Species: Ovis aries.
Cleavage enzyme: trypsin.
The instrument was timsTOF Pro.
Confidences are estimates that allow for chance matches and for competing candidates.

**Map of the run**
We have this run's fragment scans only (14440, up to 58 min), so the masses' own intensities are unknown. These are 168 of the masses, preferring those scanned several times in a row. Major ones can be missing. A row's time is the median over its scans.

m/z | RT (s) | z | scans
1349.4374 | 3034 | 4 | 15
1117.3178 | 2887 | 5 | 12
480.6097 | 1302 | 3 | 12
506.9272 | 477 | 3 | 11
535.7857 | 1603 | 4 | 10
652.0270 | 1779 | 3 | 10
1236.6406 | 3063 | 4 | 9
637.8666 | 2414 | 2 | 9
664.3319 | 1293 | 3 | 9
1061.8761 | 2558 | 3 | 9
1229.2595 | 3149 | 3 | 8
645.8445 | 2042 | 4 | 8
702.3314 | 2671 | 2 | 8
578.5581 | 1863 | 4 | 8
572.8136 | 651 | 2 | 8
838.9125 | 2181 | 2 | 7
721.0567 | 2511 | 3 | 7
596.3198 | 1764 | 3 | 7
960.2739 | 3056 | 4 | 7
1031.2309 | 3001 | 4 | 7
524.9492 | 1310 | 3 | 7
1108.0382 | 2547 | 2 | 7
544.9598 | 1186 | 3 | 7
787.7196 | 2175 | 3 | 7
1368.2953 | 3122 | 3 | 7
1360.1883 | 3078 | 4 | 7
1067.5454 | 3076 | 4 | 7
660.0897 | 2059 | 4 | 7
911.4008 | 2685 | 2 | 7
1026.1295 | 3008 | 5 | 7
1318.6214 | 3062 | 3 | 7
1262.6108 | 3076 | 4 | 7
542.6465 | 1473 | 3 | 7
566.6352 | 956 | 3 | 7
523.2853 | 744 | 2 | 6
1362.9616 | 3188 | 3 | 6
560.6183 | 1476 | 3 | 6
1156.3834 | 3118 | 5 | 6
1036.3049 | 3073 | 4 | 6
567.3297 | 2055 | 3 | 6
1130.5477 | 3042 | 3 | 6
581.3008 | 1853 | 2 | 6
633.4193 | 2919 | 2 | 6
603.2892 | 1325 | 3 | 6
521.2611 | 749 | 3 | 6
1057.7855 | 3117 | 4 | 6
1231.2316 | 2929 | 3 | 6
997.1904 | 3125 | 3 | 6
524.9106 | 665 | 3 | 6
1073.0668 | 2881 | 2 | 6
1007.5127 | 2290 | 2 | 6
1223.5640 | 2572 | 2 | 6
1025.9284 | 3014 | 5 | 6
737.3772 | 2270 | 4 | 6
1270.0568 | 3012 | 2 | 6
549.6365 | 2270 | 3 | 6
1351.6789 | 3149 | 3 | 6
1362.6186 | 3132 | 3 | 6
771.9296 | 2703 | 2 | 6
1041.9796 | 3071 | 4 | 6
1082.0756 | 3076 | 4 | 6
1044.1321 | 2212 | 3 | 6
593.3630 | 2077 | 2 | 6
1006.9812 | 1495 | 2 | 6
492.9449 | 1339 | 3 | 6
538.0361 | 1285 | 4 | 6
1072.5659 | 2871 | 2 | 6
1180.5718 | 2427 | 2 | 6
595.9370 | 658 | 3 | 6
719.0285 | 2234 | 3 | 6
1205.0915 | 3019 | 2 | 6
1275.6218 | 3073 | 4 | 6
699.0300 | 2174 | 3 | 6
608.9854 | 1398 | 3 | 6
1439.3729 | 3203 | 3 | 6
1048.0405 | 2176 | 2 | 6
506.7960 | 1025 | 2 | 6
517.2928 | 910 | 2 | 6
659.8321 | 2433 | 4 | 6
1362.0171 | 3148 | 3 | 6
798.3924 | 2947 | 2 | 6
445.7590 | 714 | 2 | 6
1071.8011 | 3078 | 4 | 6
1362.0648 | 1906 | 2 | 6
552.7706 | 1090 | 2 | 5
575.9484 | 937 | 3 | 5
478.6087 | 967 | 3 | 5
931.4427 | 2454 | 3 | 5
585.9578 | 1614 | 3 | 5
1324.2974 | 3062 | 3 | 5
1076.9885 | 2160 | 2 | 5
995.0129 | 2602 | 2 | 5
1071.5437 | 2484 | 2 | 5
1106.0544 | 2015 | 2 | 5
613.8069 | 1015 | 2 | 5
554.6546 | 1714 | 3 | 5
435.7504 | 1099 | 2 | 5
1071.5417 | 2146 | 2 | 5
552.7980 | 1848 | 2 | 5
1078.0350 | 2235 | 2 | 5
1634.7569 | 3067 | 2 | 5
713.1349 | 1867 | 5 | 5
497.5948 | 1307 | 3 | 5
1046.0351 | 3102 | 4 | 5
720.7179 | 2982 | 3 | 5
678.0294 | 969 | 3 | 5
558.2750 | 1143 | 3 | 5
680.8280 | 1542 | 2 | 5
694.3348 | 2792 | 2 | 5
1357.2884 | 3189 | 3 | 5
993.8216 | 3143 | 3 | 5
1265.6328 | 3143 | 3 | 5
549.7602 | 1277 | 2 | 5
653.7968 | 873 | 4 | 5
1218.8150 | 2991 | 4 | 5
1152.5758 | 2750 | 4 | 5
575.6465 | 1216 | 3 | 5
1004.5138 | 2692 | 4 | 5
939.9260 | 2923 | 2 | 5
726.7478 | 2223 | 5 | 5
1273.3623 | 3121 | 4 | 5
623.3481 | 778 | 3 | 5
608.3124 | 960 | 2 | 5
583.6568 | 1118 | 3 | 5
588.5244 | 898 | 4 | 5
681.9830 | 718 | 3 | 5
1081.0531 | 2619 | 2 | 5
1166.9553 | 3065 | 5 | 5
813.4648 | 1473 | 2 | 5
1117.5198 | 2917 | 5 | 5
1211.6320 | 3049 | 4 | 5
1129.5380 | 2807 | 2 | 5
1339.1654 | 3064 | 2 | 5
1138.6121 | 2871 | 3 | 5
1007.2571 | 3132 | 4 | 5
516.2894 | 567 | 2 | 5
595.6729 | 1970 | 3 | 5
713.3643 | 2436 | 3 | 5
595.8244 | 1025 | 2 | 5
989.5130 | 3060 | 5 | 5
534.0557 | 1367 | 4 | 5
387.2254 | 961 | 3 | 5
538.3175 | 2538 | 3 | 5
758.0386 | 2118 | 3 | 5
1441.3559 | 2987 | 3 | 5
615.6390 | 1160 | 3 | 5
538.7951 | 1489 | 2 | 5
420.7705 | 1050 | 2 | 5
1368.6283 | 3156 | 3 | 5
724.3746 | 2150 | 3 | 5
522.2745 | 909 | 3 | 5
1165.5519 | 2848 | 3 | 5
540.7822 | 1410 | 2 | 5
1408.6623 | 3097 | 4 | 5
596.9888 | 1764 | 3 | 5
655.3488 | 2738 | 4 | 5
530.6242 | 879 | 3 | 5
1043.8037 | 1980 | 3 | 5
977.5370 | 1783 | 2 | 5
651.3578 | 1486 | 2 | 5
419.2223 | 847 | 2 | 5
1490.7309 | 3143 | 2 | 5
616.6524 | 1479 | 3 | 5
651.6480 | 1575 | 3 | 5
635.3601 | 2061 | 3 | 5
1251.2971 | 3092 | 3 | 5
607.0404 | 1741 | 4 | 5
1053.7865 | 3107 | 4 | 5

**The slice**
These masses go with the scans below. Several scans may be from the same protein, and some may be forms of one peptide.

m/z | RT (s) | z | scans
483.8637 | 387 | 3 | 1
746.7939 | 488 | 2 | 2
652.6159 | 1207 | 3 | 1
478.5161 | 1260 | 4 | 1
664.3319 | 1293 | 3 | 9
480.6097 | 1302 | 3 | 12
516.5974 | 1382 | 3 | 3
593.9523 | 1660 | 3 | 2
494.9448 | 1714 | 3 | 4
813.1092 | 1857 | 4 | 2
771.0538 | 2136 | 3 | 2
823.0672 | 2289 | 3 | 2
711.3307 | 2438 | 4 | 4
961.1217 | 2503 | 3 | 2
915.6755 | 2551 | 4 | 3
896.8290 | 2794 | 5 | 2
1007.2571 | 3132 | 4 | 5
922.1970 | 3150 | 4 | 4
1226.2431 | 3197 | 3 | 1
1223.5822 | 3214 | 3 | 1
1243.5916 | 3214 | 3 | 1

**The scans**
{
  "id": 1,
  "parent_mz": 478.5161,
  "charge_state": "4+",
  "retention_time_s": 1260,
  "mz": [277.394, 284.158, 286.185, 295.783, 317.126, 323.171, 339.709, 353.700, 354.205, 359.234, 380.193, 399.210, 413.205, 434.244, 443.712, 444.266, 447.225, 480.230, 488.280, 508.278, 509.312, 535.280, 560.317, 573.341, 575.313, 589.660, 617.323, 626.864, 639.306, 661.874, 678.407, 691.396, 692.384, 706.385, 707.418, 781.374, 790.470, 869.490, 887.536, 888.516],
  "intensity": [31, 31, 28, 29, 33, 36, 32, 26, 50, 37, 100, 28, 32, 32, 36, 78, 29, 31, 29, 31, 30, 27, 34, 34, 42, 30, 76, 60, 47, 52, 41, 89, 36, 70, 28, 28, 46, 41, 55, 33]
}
Leading candidate: (carb)-LC(cam)VLHEKTPVSEKVTK, 35%
Protein: Albumin (ALB, P14639), if the peptide is right
Fragment matches: 691.396 y6; 790.470 y7; 887.536 y8; 444.266 y8^2+; 317.126 b2

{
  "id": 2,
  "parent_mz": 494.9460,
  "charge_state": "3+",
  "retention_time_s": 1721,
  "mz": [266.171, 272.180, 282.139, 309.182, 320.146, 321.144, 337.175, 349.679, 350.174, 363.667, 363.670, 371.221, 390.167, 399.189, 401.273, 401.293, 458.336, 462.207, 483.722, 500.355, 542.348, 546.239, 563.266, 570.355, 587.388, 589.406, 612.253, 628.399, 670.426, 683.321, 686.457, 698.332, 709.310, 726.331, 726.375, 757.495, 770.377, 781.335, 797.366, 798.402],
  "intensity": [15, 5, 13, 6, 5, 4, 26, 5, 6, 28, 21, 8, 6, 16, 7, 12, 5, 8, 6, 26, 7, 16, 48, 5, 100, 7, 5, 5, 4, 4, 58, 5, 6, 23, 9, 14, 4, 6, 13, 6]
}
Leading candidate: (carb)-RHPEYAVSVLLR, 90%
Protein: Albumin (ALB, P14639)
Fragment matches: 401.293 y3; 500.355 y4; 587.388 y5; 686.457 y6; 757.495 y7; 337.175 b2; 563.266 b4; 282.139 b4^2+; 726.331 b5; 363.670 b5^2+; 797.366 b6; 399.189 b6^2+; 320.146 b2-17; 546.239 b4-17; 709.310 b5-17; 483.722 b8-17^2+; 309.182 a2; 390.167 int(PEY)

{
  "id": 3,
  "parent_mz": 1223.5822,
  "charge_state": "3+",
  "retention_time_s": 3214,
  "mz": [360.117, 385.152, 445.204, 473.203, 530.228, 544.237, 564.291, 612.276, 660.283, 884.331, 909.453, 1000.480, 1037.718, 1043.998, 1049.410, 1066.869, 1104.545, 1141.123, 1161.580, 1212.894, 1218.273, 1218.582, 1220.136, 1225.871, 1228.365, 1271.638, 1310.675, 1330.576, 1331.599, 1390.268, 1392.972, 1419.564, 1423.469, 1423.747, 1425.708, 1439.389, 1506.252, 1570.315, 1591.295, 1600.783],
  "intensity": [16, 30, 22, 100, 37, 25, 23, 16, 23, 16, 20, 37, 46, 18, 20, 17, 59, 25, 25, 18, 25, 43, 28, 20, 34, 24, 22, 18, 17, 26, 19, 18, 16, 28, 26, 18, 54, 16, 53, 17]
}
Leading candidate: FN(-nh3)DLGEENFQGLVLIAFSQYLQQC(cam)PFDEHVK, 35%
Protein: Albumin (ALB, P14639), if the peptide is right
Fragment matches: 1161.580 y19^2+; 1310.675 y22^2+; 360.117 b3; 473.203 b4; 530.228 b5; 1049.410 b9; 884.331 b8-18; 1330.576 b12-17; 445.204 a4

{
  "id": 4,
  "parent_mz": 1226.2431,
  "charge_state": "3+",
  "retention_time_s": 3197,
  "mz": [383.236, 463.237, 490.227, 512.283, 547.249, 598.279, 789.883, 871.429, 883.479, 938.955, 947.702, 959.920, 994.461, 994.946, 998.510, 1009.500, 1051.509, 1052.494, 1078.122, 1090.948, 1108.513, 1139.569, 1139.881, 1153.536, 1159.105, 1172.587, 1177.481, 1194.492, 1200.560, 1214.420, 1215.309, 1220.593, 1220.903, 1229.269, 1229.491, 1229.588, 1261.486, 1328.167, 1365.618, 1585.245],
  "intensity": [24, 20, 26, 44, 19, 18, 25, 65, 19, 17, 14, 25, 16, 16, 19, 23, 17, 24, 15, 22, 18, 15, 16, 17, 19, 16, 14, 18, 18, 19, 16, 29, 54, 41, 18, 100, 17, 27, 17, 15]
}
Leading candidate: FNDLGEENFQGLVLIAFSQYLQQC(triox)PFDEHVK, 30%
Protein: Albumin (ALB, P14639), if the peptide is right
Fragment matches: 383.236 y3; 512.283 y4; 871.429 y7; 994.461 y16^2+; 490.227 b4; 547.249 b5; 1194.492 b10; 1585.245 y27-18^2+; 1177.481 b10-17

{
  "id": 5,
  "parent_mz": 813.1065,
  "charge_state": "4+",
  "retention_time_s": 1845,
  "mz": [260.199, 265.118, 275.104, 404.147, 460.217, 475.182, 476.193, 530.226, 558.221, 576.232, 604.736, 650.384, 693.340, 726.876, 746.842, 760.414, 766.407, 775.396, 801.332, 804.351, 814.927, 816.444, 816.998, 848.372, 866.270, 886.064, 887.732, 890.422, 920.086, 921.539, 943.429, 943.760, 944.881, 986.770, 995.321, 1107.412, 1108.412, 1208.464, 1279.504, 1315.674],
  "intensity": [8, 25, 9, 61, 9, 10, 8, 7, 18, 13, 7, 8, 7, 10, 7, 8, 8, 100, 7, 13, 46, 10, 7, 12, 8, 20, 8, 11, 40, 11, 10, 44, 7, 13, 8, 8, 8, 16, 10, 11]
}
Leading candidate: EYEATLEDC(cam)C(cam)AKDDPHAC(cam)YATVFDKLK, 90%
Protein: a variant or close relative of Albumin (ALB, P14639)
Fragment matches: 260.199 y2; 650.384 y5; 921.539 y8; 1315.674 y11; 726.876 y12^2+; 775.396 y13^2+; 890.422 y15^2+; 848.372 y21^3+; 886.064 y22^3+; 943.429 y24^3+; 275.104 b2-18; 404.147 b3-18; 475.182 b4-18; 576.232 b5-18; 265.118 a2

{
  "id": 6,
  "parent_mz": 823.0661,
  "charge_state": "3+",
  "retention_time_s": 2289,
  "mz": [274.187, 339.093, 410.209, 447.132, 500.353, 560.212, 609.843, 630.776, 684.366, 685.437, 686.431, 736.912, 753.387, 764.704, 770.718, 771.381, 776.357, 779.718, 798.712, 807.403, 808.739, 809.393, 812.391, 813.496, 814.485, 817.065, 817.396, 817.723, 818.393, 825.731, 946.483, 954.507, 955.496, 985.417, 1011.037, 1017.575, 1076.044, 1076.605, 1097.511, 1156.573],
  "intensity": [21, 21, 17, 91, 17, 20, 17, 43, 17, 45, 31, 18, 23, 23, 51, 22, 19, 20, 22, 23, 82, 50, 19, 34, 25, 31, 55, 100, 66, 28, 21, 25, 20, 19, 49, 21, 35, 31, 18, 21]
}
Leading candidate: (carb)-NC(cam)ELFEKHGEYGFQNALIVR, 40%
Protein: Albumin (ALB, P14639), if the peptide is right
Fragment matches: 274.187 y2; 500.353 y4; 685.437 y6; 813.496 y7; 1017.575 y9; 954.507 y16^2+; 1011.037 y17^2+; 770.718 y19^3+; 447.132 b3; 560.212 b4; 1097.511 b18^2+; 817.065 p-18^3+; 817.396 p-17^3+; 817.723 p-17^3+ M+1

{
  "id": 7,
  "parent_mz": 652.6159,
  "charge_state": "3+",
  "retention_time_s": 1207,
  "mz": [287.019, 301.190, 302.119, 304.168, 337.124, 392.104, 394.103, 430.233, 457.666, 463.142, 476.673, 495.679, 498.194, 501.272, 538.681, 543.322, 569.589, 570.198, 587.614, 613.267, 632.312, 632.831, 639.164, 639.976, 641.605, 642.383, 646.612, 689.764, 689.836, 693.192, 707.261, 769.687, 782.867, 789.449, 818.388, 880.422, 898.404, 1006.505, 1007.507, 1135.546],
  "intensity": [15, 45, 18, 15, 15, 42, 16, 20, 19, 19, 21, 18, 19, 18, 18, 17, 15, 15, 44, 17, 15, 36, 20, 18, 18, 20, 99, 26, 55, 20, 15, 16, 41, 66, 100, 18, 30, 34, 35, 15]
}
Leading candidate: C(cam)C(cam)AADDKEGC(cam)FVLEGPK, 99%
Protein: Albumin (ALB, P14639)
Fragment matches: 301.190 y3; 430.233 y4; 543.322 y5; 642.383 y6; 789.449 y7; 1006.505 y9; 1135.546 y10; 689.836 y12^2+; 782.867 y14^2+; 818.388 y15^2+; 898.404 y16^2+; 392.104 b3; 463.142 b4; 693.192 b6; 707.261 b12^2+; 646.612 p-18^3+; 1007.507 y9 M+1

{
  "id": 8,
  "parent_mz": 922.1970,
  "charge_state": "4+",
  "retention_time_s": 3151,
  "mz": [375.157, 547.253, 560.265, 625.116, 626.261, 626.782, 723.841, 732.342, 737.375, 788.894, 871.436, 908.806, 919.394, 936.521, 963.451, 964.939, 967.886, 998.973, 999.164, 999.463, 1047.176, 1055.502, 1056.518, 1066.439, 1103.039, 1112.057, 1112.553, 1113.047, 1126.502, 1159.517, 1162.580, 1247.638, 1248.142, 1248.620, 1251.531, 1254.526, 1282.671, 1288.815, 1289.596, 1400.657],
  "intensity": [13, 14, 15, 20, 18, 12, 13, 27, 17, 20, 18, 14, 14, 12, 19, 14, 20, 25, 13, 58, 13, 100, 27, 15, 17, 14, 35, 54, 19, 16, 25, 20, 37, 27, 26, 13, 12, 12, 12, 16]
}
Leading candidate: FNDLGEENFQGLVLIAFSQYLQQC(cam)PFDEHVK, 90%
Protein: Albumin (ALB, P14639)
Fragment matches: 871.436 y7; 1159.517 y9; 1400.657 y11; 963.451 y15^2+; 998.973 y16^2+; 1055.502 y17^2+; 1112.057 y18^2+; 1047.176 y26^3+; 547.253 b5; 919.394 b8; 1066.439 b9; 1251.531 b11; 1103.039 y18-18^2+; 626.261 int(PFDEH); 1112.553 y18^2+ M+1; 1113.047 y18^2+ M+2

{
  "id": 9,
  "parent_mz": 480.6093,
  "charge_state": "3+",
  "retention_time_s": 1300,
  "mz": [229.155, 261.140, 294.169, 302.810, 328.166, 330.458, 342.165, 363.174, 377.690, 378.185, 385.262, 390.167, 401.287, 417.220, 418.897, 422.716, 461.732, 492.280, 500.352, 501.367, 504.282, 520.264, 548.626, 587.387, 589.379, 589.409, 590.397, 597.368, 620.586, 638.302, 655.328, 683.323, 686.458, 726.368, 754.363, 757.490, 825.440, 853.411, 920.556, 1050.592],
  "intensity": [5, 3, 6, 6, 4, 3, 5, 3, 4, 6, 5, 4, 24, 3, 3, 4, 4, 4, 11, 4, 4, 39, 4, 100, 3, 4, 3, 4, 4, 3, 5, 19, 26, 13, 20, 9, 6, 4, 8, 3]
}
Compared with scan 2, the neutral mass is about 43.01 Da lighter. Shared peaks include scan 2's y3, y4, y5, y6 and y7. Shifted by that mass, divided by the ion's charge: that scan's b2 to 294.169, b4 to 520.264, b5 to 683.323, b5^2+ to 342.165, b6 to 754.363.
Leading candidate: RHPEYAVSVLLR, 99%
Protein: Albumin (ALB, P14639)
Fragment matches: 401.287 y3; 500.352 y4; 587.387 y5; 686.458 y6; 757.490 y7; 920.556 y8; 294.169 b2; 520.264 b4; 683.323 b5; 342.165 b5^2+; 754.363 b6; 377.690 b6^2+; 461.732 b8-18^2+; 655.328 a5; 726.368 a6; 390.167 int(PEY)

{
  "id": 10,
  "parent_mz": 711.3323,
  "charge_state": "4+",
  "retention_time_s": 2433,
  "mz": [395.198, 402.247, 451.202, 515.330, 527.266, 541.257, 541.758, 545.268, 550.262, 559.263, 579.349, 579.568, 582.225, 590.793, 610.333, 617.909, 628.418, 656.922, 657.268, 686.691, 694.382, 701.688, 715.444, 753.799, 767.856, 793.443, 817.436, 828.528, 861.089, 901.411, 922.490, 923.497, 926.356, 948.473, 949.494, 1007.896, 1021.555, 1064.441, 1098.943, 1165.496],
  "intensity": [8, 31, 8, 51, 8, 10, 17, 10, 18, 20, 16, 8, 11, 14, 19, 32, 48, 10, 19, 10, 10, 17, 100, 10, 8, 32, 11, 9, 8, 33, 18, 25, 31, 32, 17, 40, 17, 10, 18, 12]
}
Leading candidate: C(cam)C(cam)AKPESERMPC(cam)TEDYLSLILNR, 90%
Protein: Albumin (ALB, P14639)
Fragment matches: 402.247 y3; 515.330 y4; 628.418 y5; 715.444 y6; 828.528 y7; 753.799 b12^2+; 579.568 b14^3+; 926.356 b15^2+; 617.909 b15^3+; 1007.896 b16^2+; 1064.441 b17^2+; 1098.943 b18-18^2+

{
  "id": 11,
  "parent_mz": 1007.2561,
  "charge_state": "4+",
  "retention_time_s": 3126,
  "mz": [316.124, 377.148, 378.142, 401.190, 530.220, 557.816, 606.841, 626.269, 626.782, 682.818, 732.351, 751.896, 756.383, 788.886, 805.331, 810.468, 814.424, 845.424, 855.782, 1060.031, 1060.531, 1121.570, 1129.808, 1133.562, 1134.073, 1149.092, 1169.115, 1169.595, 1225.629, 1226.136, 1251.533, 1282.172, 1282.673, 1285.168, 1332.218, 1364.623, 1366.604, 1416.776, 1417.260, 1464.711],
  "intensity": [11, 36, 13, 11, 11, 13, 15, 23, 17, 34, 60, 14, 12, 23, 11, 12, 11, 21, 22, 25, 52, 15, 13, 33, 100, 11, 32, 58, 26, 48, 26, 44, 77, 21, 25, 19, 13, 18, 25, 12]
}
Relative to scan 8, the neutral mass is about 340.24 Da heavier. Shared peaks include scan 8's b11. Moved by the same mass, divided by the ion's charge: scan 8's y15^2+ to 1133.562 (y18^2+ here), y17^2+ to 1225.629 (y20^2+ here), y18^2+ to 1282.172 (y21^2+ here).
Leading candidate: FNDLGEENFQGLVLIAFSQYLQQC(cam)PFDEHVKLVK, 90%
Protein: Albumin (ALB, P14639)
Fragment matches: 557.816 y9^2+; 814.424 y13^2+; 1060.031 y17^2+; 1133.562 y18^2+; 1225.629 y20^2+; 1282.172 y21^2+; 1416.776 y24^2+; 377.148 b3; 805.331 b7; 1251.533 b11; 1364.623 b12; 530.220 b5-17; 1060.531 y17^2+ M+1; 1226.136 y20^2+ M+1; 1282.673 y21^2+ M+1

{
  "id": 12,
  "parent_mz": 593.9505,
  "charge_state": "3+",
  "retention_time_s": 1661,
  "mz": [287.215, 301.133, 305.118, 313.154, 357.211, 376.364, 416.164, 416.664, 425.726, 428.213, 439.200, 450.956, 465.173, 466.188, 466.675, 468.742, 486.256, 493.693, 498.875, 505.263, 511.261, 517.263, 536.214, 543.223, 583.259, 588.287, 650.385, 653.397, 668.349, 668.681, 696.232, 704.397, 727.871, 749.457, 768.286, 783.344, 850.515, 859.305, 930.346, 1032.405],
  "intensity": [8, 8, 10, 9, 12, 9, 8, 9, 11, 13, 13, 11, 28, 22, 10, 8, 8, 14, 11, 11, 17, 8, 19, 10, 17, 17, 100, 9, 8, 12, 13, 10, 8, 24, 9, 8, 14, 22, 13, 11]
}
Leading candidate: DDPHAC(cam)YATVFDKLK, 99%
Protein: a variant or close relative of Albumin (ALB, P14639)
Fragment matches: 650.385 y5; 749.457 y6; 850.515 y7; 517.263 y13^3+; 465.173 b4; 536.214 b5; 696.232 b6; 859.305 b7; 930.346 b8; 588.287 p-17^3+; 357.211 int(DKL); 466.188 int(PHAC(cam))

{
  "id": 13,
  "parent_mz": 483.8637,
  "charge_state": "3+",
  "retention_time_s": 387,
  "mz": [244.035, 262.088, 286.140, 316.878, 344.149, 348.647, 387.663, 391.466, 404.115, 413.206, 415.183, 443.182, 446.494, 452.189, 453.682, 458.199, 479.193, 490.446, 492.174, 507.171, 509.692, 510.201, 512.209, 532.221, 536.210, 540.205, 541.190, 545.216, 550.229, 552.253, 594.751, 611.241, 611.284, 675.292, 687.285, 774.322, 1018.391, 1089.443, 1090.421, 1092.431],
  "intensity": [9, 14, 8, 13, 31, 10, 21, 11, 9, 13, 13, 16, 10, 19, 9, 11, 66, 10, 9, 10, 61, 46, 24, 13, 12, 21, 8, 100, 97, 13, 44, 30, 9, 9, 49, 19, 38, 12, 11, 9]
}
Leading candidate: TC(cam)VADESHAGC(cam)DK, 99%
Protein: Albumin (ALB, P14639)
Fragment matches: 479.193 y4; 550.229 y5; 687.285 y6; 344.149 y6^2+; 774.322 y7; 387.663 y7^2+; 452.189 y8^2+; 1018.391 y9; 509.692 y9^2+; 1089.443 y10; 545.216 y10^2+; 594.751 y11^2+; 262.088 b2; 532.221 y5-18; 443.182 y8-18^2+; 536.210 y10-18^2+; 286.140 int(VAD); 415.183 int(VADE)

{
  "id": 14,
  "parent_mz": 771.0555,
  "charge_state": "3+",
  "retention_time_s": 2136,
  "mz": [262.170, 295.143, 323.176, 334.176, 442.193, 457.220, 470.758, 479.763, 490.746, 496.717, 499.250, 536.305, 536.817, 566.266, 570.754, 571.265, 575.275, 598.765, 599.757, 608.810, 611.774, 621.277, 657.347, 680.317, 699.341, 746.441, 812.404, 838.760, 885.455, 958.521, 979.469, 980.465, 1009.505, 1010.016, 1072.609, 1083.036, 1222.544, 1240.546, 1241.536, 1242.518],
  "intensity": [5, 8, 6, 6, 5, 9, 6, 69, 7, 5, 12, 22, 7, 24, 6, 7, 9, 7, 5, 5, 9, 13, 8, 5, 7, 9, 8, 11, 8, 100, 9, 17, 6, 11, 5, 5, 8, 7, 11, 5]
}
Leading candidate: FFTFHADIC(cam)TLPDTEKQIK, 90%
Protein: Albumin (ALB, P14639)
Fragment matches: 746.441 y6; 958.521 y8; 479.763 y8^2+; 536.305 y9^2+; 295.143 b2; 680.317 b5; 979.469 b8; 1240.546 b10; 470.758 y8-18^2+; 1222.544 b10-18; 611.774 b10-18^2+; 457.220 int(TFHA)

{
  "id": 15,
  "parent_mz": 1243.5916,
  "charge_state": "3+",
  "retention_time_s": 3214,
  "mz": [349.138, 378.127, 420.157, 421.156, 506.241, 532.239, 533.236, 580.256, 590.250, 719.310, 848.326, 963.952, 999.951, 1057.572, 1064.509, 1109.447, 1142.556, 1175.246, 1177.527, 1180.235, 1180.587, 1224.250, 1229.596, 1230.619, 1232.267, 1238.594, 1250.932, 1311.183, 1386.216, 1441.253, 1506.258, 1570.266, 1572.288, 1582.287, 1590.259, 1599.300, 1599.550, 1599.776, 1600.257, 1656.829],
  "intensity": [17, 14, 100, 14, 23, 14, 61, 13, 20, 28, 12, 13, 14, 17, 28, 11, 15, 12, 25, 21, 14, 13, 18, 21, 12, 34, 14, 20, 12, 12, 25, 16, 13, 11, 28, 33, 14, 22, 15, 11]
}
Leading candidate: (carb)-FNDLGEENFQGLVLIAFSQYLQQC(cam)PFDEHVK, 40%
Protein: Albumin (ALB, P14639), if the peptide is right
Fragment matches: 580.256 y9^2+; 1570.266 y26^2+; 1180.235 y30^3+; 420.157 b3; 533.236 b4; 590.250 b5; 719.310 b6; 848.326 b7; 1109.447 b9; 1590.259 y27-17^2+

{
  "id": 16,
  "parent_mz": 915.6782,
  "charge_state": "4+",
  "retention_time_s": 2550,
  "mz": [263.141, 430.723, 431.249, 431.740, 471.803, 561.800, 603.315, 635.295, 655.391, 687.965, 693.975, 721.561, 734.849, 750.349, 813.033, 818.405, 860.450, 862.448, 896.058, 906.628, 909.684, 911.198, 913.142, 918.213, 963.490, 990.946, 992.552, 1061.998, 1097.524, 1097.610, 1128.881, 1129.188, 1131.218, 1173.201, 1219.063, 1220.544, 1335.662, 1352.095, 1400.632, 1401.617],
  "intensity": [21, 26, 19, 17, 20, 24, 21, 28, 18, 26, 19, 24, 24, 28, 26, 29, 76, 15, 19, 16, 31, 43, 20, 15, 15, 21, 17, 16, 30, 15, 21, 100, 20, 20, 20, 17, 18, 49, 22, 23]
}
Leading candidate: no confident match

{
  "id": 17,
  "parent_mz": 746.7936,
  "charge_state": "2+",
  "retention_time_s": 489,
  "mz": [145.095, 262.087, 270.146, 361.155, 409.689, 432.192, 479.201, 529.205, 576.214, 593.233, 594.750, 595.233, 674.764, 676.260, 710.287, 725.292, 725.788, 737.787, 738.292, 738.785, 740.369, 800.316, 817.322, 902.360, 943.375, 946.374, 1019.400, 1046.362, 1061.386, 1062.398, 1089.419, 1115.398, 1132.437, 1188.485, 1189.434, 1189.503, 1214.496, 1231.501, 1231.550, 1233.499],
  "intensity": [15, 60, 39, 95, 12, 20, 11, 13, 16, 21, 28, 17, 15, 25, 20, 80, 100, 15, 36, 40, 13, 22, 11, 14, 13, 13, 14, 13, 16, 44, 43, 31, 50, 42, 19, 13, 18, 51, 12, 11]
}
Leading candidate: not identified

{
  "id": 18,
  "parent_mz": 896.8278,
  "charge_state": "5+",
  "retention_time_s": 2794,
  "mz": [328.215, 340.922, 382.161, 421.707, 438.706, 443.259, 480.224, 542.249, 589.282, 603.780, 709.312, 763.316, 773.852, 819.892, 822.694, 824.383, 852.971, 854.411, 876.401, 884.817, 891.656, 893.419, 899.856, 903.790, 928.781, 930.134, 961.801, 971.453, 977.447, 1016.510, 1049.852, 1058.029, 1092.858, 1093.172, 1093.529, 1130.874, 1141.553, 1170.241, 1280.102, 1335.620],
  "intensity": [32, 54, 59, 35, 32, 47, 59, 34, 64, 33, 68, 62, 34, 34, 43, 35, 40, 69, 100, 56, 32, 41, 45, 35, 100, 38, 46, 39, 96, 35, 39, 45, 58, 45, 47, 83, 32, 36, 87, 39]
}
Leading candidate: RPC(cam)FSDLTLDETYVPKPFDEKFFTFHADIC(cam)TLPDTEK, 90%
Protein: Albumin (ALB, P14639)
Fragment matches: 589.282 y5; 773.852 y13^2+; 824.383 y14^2+; 971.453 y16^2+; 1130.874 y28^3+; 763.316 b6; 382.161 b6^2+; 876.401 b7; 438.706 b7^2+; 977.447 b8; 1141.553 b19^2+; 480.224 b8-18^2+; 709.312 b12-18^2+; 893.419 p-17^5+

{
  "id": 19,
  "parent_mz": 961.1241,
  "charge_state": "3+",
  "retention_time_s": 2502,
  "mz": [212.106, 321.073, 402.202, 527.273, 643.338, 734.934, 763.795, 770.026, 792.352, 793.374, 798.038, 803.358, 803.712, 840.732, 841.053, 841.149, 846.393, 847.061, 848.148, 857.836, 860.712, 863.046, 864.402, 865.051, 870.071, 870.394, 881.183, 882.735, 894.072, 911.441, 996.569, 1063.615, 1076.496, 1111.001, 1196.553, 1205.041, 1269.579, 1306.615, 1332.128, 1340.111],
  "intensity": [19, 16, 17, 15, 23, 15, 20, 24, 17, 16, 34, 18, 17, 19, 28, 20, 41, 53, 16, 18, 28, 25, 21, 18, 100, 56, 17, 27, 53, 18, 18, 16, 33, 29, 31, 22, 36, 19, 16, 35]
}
Leading candidate: C(cam)C(cam)AADDKEGC(cam)FVLEGPKLVASTQAALA, 60%
Protein: Albumin (ALB, P14639), if the peptide is right
Fragment matches: 734.934 y15^2+; 321.073 b2; 763.795 b13^2+; 1111.001 b20^2+; 1205.041 b22^2+; 1340.111 b25^2+; 643.338 y7-18; 1196.553 b22-17^2+

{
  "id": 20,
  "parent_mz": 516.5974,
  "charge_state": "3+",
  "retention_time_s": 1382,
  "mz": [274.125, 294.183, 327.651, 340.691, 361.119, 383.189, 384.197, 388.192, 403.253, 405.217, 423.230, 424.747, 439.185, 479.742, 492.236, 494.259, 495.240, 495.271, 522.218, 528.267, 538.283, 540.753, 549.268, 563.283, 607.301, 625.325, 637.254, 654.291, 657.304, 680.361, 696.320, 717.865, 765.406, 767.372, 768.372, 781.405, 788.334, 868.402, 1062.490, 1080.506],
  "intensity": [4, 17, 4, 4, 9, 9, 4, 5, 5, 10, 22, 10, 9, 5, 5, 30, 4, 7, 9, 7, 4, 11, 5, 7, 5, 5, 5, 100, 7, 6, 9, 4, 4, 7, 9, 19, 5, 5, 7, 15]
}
Leading candidate: LKPEPDTLC(cam)AEFK, 99%
Protein: Albumin (ALB, P14639)
Fragment matches: 294.183 y2; 423.230 y3; 494.259 y4; 654.291 y5; 327.651 y5^2+; 767.372 y6; 384.197 y6^2+; 492.236 y8^2+; 1080.506 y9; 540.753 y9^2+; 680.361 b6; 340.691 b6^2+; 781.405 b7; 563.283 b10^2+; 405.217 y3-18; 637.254 y5-17; 1062.490 y9-18; 274.125 int(LC(cam)); 361.119 int(C(cam)AE); 439.185 int(PEPD)

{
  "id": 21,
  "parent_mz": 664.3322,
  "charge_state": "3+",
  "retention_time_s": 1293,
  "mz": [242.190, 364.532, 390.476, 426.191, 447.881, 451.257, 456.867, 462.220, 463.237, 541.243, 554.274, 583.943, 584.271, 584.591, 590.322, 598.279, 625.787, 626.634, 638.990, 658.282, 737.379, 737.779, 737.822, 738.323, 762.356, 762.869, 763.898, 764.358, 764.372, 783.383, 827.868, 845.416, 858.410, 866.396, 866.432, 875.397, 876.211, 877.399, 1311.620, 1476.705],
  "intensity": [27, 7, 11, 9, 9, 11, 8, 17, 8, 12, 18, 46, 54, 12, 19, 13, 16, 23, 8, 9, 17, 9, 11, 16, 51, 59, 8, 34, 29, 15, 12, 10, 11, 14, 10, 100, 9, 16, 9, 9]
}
Relative to scan 20, this peptide measures about 443.20 Da heavier. Moved by the same mass, divided by the ion's charge: scan 20's y2 to 737.379 (y6 here), y3 to 866.432 (y7 here), y9^2+ to 762.356 (y13^2+ here).
Leading candidate: LKPEPDTLC(cam)AEFKADEK, 99%
Protein: Albumin (ALB, P14639)
Fragment matches: 462.220 y4; 590.322 y5; 737.379 y6; 866.432 y7; 1311.620 y11; 762.356 y13^2+; 875.397 y15^2+; 626.634 y16^3+; 242.190 b2; 858.410 b15^2+; 866.396 y15-18^2+; 451.257 b4-17; 764.372 b7-17; 554.274 b10-18^2+; 658.282 int(PDTLC(cam)A)

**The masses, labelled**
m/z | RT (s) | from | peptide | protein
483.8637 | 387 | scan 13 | TC(cam)VADESHAGC(cam)DK | ALB
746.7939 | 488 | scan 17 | unlabelled | -
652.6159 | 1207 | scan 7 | C(cam)C(cam)AADDKEGC(cam)FVLEGPK | ALB
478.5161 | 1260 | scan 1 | (carb)-LC(cam)VLHEKTPVSEKVTK (only a guess) | ALB, if the peptide is right
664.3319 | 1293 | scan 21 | LKPEPDTLC(cam)AEFKADEK | ALB
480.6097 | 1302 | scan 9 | RHPEYAVSVLLR | ALB
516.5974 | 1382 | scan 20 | LKPEPDTLC(cam)AEFK | ALB
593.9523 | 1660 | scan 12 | DDPHAC(cam)YATVFDKLK | a variant or close relative of ALB
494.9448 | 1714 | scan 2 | (carb)-RHPEYAVSVLLR | ALB
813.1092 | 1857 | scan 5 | EYEATLEDC(cam)C(cam)AKDDPHAC(cam)YATVFDKLK | a variant or close relative of ALB
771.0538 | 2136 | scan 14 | FFTFHADIC(cam)TLPDTEKQIK | ALB
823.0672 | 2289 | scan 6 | (carb)-NC(cam)ELFEKHGEYGFQNALIVR (only a guess) | ALB, if the peptide is right
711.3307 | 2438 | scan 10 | C(cam)C(cam)AKPESERMPC(cam)TEDYLSLILNR | ALB
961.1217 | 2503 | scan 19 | C(cam)C(cam)AADDKEGC(cam)FVLEGPKLVASTQAALA (uncertain) | ALB, if the peptide is right
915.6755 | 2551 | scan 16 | unlabelled | -
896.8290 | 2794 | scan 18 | RPC(cam)FSDLTLDETYVPKPFDEKFFTFHADIC(cam)TLPDTEK | ALB
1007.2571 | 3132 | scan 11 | FNDLGEENFQGLVLIAFSQYLQQC(cam)PFDEHVKLVK | ALB
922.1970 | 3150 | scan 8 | FNDLGEENFQGLVLIAFSQYLQQC(cam)PFDEHVK | ALB
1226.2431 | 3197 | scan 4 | FNDLGEENFQGLVLIAFSQYLQQC(triox)PFDEHVK (only a guess) | ALB, if the peptide is right
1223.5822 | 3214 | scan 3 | FN(-nh3)DLGEENFQGLVLIAFSQYLQQC(cam)PFDEHVK (only a guess) | ALB, if the peptide is right
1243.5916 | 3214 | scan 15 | (carb)-FNDLGEENFQGLVLIAFSQYLQQC(cam)PFDEHVK (only a guess) | ALB, if the peptide is right

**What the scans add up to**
- Scans 2, 5, 7, 8, 9, 10, 11, 12, 13, 14, 18, 20 and 21: 12 peptides of Albumin (ALB, P14639) or of its close relatives. Scans 1, 3, 4, 6, 15 and 19 may belong here too.